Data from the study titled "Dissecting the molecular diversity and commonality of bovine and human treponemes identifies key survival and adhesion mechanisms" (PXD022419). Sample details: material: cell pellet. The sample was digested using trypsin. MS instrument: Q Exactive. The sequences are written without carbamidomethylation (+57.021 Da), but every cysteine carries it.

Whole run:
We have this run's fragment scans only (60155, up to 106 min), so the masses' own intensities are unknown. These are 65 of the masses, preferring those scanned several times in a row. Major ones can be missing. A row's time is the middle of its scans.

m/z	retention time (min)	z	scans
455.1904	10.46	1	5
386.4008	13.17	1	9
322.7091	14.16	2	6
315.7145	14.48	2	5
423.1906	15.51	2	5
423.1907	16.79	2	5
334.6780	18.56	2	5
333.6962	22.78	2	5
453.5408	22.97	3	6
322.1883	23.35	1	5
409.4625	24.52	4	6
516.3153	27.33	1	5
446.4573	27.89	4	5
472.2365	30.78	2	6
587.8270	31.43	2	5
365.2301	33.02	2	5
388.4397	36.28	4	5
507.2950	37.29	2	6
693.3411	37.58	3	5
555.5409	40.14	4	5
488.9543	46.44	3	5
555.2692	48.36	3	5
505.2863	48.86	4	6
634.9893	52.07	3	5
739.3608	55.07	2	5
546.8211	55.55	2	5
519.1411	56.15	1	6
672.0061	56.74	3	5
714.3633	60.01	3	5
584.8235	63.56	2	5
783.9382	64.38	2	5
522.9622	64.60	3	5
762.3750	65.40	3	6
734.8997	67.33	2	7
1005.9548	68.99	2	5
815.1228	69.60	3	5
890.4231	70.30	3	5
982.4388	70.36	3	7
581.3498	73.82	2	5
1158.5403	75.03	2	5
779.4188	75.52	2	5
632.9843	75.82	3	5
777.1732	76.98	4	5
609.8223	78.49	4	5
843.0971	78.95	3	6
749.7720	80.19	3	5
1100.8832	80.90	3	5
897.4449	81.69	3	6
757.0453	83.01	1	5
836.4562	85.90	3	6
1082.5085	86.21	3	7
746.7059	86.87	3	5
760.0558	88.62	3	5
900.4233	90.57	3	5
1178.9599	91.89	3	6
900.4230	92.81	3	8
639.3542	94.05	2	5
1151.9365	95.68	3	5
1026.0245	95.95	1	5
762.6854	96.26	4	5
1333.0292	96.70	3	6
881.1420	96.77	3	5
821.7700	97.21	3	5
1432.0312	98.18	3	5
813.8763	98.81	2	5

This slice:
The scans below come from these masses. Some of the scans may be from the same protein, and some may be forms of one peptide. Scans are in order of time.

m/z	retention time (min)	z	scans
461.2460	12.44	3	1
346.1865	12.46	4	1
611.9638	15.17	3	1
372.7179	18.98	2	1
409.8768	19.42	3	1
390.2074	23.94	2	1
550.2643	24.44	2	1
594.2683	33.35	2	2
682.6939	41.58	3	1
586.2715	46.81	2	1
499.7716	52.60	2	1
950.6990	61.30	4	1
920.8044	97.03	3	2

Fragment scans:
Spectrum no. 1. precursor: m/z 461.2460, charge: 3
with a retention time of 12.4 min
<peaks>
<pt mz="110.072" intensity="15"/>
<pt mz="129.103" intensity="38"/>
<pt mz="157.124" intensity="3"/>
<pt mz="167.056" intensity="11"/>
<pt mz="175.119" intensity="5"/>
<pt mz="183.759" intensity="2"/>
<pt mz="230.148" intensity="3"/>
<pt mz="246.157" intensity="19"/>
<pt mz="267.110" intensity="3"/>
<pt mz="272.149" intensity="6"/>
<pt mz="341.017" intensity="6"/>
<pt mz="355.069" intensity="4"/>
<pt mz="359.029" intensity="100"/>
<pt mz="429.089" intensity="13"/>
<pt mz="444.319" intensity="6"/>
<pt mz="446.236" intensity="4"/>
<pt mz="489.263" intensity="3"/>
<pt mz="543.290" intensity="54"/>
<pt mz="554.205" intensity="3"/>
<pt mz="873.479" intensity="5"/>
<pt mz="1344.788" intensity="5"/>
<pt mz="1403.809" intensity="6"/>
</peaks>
Peptide: KNEHTTKPAEAR, probable
Peak assignments:
175.119,y1
246.157,y2
446.236,y4
543.290,y5
272.149,y5++
873.479,y8
110.072,H immonium

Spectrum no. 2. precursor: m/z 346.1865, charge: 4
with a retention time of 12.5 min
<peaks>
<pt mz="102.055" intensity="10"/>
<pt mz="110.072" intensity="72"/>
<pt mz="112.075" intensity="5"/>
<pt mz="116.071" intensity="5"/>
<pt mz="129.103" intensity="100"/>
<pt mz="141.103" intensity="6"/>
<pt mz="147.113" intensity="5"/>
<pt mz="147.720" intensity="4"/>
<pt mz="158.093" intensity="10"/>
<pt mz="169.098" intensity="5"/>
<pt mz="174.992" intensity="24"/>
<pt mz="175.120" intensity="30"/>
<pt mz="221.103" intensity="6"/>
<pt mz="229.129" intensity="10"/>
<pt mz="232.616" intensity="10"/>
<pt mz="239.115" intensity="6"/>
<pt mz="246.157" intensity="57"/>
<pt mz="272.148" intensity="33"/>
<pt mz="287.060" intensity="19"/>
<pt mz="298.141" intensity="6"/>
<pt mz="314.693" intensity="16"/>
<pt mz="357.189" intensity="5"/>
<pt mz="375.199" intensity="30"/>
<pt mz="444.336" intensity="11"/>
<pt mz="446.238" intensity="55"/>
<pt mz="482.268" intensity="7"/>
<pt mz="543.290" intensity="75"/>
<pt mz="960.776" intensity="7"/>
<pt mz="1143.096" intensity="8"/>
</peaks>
Same neutral mass as scan 1, at another charge and at about the same time. Shared peaks include scan 1's y1, y2, y4, y5 and y5++.
Peptide: KNEHTTKPAEAR, probable
Peak assignments:
175.120,y1
246.157,y2
375.199,y3
446.238,y4
543.290,y5
272.148,y5++
158.093,y1-NH3
229.129,y2-NH3
357.189,y3-H2O
141.103,PA-CO internal
169.098,PA internal
221.103,HT-H2O internal
239.115,HT internal
298.141,PAE internal
102.055,E immonium
110.072,H immonium

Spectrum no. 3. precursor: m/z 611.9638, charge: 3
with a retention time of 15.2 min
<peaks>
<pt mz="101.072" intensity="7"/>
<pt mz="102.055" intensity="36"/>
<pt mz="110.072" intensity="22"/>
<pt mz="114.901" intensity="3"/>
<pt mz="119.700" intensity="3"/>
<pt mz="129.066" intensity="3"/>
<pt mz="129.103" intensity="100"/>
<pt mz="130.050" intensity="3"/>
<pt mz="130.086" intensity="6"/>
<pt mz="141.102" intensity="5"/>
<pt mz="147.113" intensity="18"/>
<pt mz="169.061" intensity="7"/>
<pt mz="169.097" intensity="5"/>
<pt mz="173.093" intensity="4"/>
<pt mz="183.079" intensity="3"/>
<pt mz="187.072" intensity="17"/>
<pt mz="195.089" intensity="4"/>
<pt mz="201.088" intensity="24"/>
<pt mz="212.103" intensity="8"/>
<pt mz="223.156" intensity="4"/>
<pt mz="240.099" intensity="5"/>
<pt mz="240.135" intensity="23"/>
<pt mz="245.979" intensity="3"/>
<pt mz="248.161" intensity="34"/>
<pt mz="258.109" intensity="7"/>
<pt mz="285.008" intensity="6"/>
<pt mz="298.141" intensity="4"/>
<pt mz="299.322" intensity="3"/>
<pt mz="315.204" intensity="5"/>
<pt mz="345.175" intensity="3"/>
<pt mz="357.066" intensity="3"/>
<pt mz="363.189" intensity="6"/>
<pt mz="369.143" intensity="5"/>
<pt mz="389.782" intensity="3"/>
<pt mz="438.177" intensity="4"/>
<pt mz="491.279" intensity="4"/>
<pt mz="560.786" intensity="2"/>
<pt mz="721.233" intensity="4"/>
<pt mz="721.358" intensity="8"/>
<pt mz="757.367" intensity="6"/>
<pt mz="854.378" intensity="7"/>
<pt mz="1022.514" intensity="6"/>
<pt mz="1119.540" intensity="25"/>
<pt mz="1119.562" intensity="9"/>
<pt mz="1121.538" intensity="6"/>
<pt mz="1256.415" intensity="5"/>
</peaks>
Peptide: EGAEAEKPAETTEKDTK, confident
Peak assignments:
147.113,y1
248.161,y2
363.189,y3
491.279,y4
1119.562,y10
187.072,b2
258.109,b3
129.103,y1-H2O
130.086,y1-NH3
345.175,y3-H2O
173.093,y3-H2O++
169.061,b2-H2O
240.099,b3-H2O
369.143,b4-H2O
102.055,a1
298.141,PAE internal

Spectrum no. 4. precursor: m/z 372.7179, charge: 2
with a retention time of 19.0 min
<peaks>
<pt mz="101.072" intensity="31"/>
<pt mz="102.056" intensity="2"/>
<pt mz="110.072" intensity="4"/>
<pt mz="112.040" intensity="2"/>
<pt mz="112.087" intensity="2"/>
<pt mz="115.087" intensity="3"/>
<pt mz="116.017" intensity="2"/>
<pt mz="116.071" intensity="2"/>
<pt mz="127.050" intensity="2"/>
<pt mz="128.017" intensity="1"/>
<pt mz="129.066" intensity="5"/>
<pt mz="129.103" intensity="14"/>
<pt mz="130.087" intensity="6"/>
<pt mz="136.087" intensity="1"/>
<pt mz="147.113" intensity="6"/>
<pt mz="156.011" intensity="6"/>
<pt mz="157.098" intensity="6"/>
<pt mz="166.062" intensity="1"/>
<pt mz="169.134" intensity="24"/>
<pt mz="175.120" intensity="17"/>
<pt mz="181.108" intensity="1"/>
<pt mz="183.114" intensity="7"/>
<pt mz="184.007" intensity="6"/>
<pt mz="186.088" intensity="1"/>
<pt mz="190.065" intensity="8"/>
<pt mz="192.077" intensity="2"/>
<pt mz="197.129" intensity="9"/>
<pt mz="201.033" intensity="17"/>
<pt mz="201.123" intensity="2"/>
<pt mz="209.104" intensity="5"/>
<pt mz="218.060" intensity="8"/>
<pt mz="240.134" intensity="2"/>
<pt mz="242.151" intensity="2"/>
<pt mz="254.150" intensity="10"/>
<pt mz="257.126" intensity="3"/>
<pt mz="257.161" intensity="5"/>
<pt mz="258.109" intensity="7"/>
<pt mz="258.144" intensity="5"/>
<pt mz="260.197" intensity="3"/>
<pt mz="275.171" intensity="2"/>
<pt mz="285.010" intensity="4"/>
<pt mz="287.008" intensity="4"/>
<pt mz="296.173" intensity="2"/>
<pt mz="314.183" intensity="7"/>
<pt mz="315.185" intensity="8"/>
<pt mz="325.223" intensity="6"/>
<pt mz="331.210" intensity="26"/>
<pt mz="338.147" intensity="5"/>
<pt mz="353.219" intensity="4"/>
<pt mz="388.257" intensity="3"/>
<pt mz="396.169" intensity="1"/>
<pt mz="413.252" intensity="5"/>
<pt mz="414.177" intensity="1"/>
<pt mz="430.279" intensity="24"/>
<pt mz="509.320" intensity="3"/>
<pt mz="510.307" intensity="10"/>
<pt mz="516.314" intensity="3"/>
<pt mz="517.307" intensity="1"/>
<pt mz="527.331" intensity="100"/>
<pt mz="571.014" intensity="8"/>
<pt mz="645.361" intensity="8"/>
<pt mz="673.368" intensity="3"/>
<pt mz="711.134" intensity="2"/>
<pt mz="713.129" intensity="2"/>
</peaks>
Peptide: VGAELQK, probable
Peak assignments:
147.113,y1
275.171,y2
388.257,y3
517.307,y4
645.361,y6
157.098,b2
130.087,y1-NH3
257.161,y2-H2O
258.144,y2-NH3
129.103,a2
101.072,Q immonium
102.056,E immonium

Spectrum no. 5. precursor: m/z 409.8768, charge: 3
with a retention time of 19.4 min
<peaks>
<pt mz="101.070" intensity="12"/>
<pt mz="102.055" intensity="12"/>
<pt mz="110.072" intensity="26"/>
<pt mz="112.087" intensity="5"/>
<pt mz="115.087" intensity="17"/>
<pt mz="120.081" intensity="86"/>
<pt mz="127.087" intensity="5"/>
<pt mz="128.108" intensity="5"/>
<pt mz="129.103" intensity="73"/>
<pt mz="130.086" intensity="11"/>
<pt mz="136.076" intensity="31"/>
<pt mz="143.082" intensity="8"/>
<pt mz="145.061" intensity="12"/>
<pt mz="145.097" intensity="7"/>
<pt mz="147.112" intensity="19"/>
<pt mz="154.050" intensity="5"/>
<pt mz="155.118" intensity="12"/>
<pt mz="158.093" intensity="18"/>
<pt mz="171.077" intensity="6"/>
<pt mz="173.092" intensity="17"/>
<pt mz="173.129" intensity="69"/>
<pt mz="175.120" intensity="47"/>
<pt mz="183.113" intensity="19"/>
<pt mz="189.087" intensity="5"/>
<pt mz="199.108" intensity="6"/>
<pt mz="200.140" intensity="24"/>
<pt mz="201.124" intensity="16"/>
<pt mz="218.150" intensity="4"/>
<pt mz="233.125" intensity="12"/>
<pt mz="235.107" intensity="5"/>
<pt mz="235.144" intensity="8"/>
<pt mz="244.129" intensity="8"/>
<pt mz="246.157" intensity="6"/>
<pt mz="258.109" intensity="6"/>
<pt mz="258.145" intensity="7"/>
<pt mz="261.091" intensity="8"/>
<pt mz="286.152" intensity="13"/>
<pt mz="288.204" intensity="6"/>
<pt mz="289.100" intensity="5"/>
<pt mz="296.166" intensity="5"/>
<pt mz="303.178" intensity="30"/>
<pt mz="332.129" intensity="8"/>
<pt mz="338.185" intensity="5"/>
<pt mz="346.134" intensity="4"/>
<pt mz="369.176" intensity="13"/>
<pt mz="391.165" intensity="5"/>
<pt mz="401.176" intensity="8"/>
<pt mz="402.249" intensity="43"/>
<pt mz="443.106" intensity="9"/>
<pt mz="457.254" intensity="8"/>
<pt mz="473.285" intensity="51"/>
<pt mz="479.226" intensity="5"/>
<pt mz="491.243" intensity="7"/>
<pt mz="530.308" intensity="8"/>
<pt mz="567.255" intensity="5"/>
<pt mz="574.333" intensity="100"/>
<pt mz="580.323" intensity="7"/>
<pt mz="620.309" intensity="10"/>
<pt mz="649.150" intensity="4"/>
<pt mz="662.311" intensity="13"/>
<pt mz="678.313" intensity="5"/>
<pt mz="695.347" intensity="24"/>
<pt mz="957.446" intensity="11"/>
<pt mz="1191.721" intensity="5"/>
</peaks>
Peptide: KAADFDNYRK, confident
Peak assignments:
147.112,y1
580.323,y4
695.347,y5
957.446,y7
479.226,y7++
200.140,b2
129.103,y1-H2O
130.086,y1-NH3
678.313,y5-NH3
183.113,b2-NH3
127.087,b3-H2O++
369.176,b4-NH3
258.109,AAD internal
112.087,R-NH3 immonium
120.081,F immonium
136.076,Y immonium
Further peaks fit a co-eluting peptide: SGVTAVGAR (2+), giving b2 145.061, y1 175.120, b3 244.129, y2 246.157, y3 303.178, y4 402.249, y5 473.285, y6 574.333

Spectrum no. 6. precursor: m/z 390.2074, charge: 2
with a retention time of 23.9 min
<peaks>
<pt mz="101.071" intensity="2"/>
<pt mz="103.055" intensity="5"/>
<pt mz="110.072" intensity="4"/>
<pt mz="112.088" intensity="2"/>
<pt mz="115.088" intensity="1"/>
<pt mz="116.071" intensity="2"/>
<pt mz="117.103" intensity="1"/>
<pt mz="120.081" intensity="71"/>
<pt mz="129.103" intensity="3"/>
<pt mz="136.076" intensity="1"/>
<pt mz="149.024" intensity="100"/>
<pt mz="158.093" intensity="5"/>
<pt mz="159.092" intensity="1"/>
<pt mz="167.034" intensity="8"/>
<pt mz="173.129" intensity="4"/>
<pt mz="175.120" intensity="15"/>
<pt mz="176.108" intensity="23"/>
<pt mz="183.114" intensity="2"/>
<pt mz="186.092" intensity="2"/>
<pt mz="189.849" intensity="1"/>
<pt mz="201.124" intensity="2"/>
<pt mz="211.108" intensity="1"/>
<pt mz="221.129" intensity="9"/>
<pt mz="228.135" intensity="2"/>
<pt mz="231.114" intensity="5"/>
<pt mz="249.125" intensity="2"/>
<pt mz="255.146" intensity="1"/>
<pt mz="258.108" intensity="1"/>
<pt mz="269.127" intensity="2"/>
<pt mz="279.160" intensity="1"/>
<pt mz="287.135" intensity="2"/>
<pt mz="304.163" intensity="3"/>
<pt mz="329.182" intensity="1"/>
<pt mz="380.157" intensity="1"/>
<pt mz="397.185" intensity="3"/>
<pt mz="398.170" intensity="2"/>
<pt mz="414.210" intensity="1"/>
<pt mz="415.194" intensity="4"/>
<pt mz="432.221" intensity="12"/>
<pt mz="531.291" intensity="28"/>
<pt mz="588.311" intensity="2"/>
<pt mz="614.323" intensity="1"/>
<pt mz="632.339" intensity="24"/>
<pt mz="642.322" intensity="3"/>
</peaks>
Peptide: FTVADAR, confident
Peak assignments:
175.120,y1
432.221,y4
531.291,y5
632.339,y6
249.125,b2
158.093,y1-NH3
414.210,y4-H2O
415.194,y4-NH3
614.323,y6-H2O
231.114,b2-H2O
221.129,a2
173.129,TV-CO internal
183.114,TV-H2O internal
201.124,TV internal
258.108,ADA internal
112.088,R-NH3 immonium
120.081,F immonium

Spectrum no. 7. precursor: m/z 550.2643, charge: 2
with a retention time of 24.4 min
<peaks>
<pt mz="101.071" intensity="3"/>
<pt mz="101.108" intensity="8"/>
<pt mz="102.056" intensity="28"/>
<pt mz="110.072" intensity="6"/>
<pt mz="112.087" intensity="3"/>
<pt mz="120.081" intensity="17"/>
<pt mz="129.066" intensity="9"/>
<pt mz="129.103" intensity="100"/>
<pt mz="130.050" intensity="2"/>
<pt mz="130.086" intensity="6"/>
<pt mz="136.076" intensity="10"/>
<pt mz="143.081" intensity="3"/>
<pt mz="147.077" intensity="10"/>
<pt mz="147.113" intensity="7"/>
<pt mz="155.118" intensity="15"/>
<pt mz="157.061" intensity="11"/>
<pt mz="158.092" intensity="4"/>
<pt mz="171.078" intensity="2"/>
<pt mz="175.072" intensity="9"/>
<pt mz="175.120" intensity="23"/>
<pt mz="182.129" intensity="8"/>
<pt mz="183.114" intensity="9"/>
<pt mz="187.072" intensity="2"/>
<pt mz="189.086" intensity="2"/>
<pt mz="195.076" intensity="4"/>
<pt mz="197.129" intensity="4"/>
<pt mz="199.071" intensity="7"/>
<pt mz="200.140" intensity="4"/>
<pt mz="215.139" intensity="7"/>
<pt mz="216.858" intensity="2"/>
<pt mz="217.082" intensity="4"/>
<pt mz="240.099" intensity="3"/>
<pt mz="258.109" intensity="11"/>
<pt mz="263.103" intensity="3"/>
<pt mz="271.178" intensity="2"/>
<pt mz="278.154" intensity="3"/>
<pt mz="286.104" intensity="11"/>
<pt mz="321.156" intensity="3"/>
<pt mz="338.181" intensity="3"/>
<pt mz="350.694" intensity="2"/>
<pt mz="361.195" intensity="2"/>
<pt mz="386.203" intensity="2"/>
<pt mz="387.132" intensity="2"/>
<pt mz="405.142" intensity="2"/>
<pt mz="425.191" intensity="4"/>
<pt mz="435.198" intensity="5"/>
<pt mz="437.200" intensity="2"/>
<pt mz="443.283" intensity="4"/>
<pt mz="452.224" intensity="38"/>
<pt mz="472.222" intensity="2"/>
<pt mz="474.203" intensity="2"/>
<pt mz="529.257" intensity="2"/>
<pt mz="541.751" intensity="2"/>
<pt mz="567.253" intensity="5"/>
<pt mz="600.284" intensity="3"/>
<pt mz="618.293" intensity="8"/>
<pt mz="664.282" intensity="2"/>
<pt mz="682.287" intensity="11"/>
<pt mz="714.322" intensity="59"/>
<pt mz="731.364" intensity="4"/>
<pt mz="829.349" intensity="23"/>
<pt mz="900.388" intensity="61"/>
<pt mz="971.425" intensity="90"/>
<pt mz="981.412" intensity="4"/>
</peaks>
Against scan 5, this peptide measures about 128.09 Da lighter. Shared peaks include scan 5's b2. Shifted by that mass: that scan's y4 to 452.224 (y3 here), y5 to 567.253 (y4 here), y7 to 829.349 (y6 here).
Peptide: KAADFDNYR, confident
Peak assignments:
175.120,y1
338.181,y2
452.224,y3
567.253,y4
714.322,y5
829.349,y6
900.388,y7
971.425,y8
200.140,b2
271.178,b3
386.203,b4
158.092,y1-NH3
321.156,y2-NH3
435.198,y3-NH3
182.129,b2-H2O
183.114,b2-NH3
101.108,a1
541.751,precursor-NH3++
143.081,AA internal
187.072,AD internal
258.109,AAD internal
263.103,DF internal
112.087,R-NH3 immonium
120.081,F immonium
136.076,Y immonium

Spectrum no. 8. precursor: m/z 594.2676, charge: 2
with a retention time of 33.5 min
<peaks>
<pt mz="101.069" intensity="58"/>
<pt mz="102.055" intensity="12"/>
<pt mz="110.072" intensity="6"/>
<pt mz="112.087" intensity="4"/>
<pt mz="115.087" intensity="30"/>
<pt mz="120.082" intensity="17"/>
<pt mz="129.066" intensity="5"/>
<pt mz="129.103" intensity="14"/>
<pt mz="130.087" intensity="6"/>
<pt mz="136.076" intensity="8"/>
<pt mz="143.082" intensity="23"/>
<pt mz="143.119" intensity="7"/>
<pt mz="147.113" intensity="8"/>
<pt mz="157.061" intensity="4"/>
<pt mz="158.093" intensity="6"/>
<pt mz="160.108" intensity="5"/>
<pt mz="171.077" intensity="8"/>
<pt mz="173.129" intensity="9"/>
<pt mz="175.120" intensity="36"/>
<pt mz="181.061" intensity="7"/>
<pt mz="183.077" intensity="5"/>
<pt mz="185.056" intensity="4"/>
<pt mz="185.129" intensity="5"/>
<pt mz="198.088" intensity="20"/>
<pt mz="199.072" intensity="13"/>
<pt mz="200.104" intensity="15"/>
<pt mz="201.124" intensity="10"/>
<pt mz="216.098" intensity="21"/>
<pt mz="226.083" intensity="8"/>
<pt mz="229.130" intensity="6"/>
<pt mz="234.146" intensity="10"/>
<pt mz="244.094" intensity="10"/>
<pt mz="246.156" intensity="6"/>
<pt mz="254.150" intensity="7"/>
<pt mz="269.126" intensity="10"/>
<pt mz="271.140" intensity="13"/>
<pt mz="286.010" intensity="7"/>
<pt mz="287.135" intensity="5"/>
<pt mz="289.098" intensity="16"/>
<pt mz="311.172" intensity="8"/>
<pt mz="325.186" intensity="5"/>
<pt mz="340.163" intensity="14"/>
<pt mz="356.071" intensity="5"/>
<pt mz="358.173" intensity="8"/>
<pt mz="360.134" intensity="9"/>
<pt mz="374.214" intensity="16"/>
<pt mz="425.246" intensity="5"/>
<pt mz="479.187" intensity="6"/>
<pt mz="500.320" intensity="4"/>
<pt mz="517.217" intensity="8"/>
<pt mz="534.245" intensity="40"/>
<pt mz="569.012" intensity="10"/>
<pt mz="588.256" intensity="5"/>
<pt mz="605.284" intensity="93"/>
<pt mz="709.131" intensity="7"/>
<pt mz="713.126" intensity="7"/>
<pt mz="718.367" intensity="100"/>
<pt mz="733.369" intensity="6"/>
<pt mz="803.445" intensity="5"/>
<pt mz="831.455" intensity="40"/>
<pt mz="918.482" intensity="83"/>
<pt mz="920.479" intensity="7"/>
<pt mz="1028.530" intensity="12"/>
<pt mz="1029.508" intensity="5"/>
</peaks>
Peptide: NEFSSM(+15.99)LESK, probable
Peak assignments:
147.113,y1
234.146,y2
244.094,b2
129.103,y1-H2O
130.087,y1-NH3
733.369,y7-CH4SO
226.083,b2-H2O
216.098,a2
102.055,E immonium
120.082,F immonium

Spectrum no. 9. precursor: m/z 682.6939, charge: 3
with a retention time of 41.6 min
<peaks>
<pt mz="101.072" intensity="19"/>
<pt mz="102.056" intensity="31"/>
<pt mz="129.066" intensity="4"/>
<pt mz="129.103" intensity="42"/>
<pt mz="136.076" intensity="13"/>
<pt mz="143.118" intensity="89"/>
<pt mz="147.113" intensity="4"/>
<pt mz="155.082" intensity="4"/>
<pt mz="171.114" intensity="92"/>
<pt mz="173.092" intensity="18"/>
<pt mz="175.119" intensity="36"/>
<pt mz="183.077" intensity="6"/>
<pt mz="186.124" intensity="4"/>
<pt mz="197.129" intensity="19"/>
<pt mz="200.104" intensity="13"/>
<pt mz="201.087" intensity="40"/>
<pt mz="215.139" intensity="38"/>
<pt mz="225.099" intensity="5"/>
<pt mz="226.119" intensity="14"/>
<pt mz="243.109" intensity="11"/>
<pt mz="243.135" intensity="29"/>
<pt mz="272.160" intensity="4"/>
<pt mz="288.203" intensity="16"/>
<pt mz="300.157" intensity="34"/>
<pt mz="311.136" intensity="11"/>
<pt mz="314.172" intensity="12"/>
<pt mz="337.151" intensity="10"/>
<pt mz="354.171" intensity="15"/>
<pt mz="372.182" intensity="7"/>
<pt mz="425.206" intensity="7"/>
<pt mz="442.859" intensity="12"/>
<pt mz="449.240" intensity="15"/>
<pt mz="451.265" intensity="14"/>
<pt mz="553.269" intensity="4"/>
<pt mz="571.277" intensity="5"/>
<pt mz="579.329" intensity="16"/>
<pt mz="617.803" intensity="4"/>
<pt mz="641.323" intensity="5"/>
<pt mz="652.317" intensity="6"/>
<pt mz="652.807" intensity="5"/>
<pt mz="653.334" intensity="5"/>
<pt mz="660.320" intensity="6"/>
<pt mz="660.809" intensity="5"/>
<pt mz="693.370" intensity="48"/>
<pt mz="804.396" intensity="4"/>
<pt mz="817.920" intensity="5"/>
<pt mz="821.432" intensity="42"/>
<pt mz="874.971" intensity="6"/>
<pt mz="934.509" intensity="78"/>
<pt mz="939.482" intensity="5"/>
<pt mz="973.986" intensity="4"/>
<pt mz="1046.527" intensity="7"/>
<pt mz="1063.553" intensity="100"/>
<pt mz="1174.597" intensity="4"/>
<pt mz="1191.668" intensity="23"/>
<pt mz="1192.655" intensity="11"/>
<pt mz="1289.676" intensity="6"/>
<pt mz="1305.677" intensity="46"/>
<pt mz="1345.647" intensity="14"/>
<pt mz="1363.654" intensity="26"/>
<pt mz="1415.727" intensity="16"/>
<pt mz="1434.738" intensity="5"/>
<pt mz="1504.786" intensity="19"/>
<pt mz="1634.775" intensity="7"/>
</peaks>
Peptide: VAELEAQNKELQNQYLR, confident
Peak assignments:
175.119,y1
288.203,y2
451.265,y3
579.329,y4
693.370,y5
821.432,y6
934.509,y7
1063.553,y8
1191.668,y9
1305.677,y10
1504.786,y12
973.986,y16++
171.114,b2
300.157,b3
804.396,y6-NH3
1046.527,y8-NH3
1415.727,y11-H2O
143.118,a2
272.160,a3
173.092,AE-CO internal
183.077,AE-H2O internal
200.104,AQ internal
201.087,AE internal
215.139,EL-CO internal
243.109,QN internal
243.135,EL internal
314.172,AEL internal
101.072,Q immonium
102.056,E immonium
136.076,Y immonium

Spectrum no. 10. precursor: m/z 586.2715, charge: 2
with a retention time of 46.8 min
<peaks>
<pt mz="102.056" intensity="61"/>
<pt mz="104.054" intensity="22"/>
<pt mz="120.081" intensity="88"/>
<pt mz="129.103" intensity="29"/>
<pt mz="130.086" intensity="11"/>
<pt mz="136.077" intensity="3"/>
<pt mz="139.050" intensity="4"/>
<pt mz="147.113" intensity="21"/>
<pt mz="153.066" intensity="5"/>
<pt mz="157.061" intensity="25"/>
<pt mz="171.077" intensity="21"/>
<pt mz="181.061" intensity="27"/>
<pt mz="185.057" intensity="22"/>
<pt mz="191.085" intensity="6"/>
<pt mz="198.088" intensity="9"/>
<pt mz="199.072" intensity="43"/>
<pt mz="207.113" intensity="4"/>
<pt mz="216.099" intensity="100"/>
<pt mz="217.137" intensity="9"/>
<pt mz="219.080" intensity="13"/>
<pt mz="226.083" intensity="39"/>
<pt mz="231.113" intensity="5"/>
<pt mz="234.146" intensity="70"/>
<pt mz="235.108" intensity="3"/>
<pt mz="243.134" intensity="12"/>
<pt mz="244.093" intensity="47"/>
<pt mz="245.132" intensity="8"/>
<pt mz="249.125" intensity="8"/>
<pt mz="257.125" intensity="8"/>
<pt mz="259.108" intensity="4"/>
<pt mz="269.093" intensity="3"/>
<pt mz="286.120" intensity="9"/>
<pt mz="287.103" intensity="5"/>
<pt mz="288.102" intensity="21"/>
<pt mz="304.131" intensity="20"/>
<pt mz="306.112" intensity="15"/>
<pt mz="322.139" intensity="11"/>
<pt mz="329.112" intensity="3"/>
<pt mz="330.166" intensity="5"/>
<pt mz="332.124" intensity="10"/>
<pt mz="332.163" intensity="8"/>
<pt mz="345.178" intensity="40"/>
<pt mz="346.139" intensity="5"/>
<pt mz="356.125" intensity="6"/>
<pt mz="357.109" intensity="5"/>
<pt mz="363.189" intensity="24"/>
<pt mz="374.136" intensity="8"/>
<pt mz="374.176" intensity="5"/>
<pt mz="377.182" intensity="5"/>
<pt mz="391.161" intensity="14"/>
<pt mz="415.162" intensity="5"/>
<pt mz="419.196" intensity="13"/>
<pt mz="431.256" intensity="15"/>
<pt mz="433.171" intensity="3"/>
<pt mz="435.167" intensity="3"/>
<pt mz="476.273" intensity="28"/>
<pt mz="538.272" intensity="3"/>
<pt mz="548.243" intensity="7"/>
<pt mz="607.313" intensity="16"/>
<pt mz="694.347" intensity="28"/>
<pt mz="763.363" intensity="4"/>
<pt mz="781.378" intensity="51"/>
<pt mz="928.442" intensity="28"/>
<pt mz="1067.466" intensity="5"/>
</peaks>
Against scan 8, the neutral mass is about 15.99 Da lighter. Recurring here: that scan's b2, y1 and y2.
Peptide: NEFSSMLESK, confident
Peak assignments:
147.113,y1
234.146,y2
363.189,y3
476.273,y4
607.313,y5
694.347,y6
781.378,y7
928.442,y8
244.093,b2
391.161,b3
129.103,y1-H2O
130.086,y1-NH3
345.178,y3-H2O
763.363,y7-H2O
226.083,b2-H2O
374.136,b3-NH3
216.099,a2
191.085,SM-CO internal
207.113,FS-CO internal
217.137,ML-CO internal
219.080,SM internal
235.108,FS internal
243.134,LE internal
245.132,ML internal
288.102,SSM-H2O internal
304.131,FSS-H2O internal
306.112,SSM internal
322.139,FSS internal
330.166,LES internal
332.163,SML internal
374.176,MLE internal
419.196,SSML internal
102.056,E immonium
104.054,M immonium
120.081,F immonium

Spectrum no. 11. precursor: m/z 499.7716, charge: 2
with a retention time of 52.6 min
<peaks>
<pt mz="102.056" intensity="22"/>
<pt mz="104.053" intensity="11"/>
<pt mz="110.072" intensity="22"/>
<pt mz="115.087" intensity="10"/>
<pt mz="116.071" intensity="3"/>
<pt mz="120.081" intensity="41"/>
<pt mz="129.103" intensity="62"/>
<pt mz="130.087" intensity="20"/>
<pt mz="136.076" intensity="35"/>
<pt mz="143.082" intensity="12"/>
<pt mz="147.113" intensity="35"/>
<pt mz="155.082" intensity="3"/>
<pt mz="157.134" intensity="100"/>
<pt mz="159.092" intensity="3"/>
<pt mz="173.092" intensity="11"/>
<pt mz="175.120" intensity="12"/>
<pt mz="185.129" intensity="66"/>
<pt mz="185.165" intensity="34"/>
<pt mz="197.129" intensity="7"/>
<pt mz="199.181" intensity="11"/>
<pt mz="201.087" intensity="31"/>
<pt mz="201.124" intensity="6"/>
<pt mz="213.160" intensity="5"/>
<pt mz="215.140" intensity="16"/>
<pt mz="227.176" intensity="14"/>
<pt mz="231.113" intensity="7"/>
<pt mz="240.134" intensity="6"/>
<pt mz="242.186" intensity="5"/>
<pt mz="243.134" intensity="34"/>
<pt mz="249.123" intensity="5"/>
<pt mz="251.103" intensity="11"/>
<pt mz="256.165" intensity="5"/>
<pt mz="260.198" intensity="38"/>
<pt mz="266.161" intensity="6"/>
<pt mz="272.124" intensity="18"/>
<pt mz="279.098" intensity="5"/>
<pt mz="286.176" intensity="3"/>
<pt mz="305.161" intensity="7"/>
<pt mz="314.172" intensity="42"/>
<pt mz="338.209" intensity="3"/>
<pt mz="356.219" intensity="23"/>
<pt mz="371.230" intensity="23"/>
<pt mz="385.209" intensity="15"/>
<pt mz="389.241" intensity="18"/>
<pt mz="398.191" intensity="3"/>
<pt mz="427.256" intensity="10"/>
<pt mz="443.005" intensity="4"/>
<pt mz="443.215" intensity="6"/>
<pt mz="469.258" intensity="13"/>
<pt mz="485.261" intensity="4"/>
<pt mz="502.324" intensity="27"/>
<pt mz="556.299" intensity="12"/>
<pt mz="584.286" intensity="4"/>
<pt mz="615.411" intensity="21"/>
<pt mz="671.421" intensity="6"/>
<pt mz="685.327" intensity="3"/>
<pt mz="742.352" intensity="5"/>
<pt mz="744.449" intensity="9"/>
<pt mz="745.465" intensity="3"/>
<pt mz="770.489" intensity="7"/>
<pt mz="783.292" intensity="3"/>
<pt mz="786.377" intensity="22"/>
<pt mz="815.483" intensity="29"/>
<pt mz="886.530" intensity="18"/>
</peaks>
Peptide: VITTDFFR, probable
Peak assignments:
175.120,y1
469.258,y3
584.286,y4
685.327,y5
786.377,y6
213.160,b2
305.161,y2-NH3
185.165,a2
120.081,F immonium
Further peaks fit a co-eluting peptide: LAAEILELK (2+), giving y1 147.113, b2 185.129, b3 256.165, y2 260.198, b4 385.209, y3 389.241, y4 502.324, y5 615.411, y6 744.449, y8 886.530

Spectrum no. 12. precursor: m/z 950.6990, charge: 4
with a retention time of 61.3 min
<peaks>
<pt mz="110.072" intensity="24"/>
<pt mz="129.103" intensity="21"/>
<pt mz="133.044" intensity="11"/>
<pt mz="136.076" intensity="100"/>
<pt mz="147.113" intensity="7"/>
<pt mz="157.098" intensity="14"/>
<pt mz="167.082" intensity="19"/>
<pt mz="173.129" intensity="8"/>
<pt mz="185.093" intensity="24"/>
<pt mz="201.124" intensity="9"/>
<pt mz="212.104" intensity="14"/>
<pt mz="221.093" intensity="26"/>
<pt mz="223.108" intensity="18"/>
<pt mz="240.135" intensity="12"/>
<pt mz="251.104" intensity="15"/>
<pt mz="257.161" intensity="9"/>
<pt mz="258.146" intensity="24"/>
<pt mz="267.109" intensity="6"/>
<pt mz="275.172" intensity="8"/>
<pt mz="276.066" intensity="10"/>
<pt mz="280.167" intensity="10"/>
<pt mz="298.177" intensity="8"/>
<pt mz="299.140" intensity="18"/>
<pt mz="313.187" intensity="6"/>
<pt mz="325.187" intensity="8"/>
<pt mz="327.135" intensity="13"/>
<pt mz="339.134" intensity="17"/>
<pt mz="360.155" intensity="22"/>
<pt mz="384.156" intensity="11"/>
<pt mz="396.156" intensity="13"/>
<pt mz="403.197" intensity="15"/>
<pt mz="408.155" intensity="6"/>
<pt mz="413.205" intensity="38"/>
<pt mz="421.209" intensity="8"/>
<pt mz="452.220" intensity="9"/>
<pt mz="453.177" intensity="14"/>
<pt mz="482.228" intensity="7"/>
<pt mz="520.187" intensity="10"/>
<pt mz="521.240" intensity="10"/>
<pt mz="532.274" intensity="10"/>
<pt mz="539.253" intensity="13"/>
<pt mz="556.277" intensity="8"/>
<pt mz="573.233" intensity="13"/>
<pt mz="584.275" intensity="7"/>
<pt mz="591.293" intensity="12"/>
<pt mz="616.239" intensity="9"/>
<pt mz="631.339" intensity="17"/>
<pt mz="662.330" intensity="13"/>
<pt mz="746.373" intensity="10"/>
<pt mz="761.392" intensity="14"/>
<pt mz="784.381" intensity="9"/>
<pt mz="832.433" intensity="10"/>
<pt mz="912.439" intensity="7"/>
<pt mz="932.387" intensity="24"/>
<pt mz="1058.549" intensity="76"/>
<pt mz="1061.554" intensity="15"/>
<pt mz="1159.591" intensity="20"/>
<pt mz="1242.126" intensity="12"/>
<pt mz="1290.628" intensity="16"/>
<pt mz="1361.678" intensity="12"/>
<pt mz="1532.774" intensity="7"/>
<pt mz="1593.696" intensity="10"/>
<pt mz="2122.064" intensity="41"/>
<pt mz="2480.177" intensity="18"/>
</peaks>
Peptide: YGLSYYPSLDCPFDPNLHEAVAMTPSKDVQEQK, probable
Peak assignments:
147.113,y1
275.172,y2
532.274,y4
631.339,y5
746.373,y6
1058.549,y9
1159.591,y10
1290.628,y11
1361.678,y12
2122.064,y19
221.093,b2
421.209,b4
584.275,b5
129.103,y1-H2O
257.161,y2-H2O
258.146,y2-NH3
403.197,b4-H2O
556.277,a5
157.098,PS-CO internal
167.082,PS-H2O internal
173.129,LS-CO internal
185.093,PS internal
201.124,LS internal
212.104,PN internal
223.108,SY-CO internal
251.104,SY internal
267.109,HE internal
276.066,DC internal
280.167,PSL-H2O internal
298.177,PSL internal
299.140,YY-CO internal
313.187,PSK internal
325.187,PNL internal
327.135,YY internal
360.155,PFD internal
413.205,PSLD internal
520.187,DCPF internal
573.233,PSLDC internal
591.293,PNLHE internal
662.330,PNLHEA internal
110.072,H immonium
133.044,C(cam) immonium
136.076,Y immonium

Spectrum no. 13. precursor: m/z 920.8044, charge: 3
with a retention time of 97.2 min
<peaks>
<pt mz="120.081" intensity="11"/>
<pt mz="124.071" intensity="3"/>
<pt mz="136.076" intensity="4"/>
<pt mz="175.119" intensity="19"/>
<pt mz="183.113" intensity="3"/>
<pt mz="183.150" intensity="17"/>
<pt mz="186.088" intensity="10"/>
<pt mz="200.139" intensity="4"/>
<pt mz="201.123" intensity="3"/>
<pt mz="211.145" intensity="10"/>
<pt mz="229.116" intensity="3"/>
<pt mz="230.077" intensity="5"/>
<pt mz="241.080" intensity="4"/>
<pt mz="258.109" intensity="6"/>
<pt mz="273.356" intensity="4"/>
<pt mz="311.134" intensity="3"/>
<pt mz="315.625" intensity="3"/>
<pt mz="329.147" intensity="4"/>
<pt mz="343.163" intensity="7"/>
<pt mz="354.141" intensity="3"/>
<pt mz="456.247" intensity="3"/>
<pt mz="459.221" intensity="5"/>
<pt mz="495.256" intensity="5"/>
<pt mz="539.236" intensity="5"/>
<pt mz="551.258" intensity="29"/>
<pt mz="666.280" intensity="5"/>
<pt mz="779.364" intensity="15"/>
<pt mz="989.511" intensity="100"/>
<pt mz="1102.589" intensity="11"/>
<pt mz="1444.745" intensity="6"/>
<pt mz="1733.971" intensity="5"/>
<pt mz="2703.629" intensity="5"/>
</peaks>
Peptide: QEAIDYANANLLNDILPILDNFDR, probable
Peak assignments:
175.119,y1
551.258,y4
666.280,y5
779.364,y6
989.511,y8
495.256,y8++
1102.589,y9
1444.745,y12
258.109,b2
329.147,b3
241.080,b2-NH3
311.134,b3-H2O
183.150,LP-CO internal
186.088,AN internal
211.145,LP internal
230.077,ND internal
343.163,LND internal
456.247,LLND internal
120.081,F immonium
136.076,Y immonium

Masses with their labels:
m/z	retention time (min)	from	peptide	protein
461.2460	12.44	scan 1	KNEHTTKPAEAR	grpE
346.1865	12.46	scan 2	KNEHTTKPAEAR	grpE
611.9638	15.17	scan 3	EGAEAEKPAETTEKDTK	grpE
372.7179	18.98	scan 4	VGAELQK	grpE
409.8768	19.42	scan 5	KAADFDNYRK	grpE
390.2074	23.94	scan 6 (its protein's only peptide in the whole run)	FTVADAR	Protein-(Glutamine-N5) methyltransferase, release factor-specific (A0AA87NKZ4) (rests on one peptide)
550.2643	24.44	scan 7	KAADFDNYR	grpE
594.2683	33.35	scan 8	NEFSSM(+15.99)LESK	grpE
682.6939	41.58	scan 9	VAELEAQNKELQNQYLR	grpE
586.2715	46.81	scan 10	NEFSSMLESK	grpE
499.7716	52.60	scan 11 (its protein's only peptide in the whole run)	VITTDFFR	flhF (rests on one peptide)
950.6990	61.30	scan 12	YGLSYYPSLDCPFDPNLHEAVAMTPSKDVQEQK	grpE
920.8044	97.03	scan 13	QEAIDYANANLLNDILPILDNFDR	grpE

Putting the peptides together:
- Scans 1, 2, 3, 4, 5, 7, 8, 9, 10, 12 and 13: 9 peptides of Protein GrpE (grpE, A0A0B7GTD2, Treponema phagedenis). These scans cover residues 7-18, 50-76, 83-106, 132-181 and 204-220 of its 220 residues.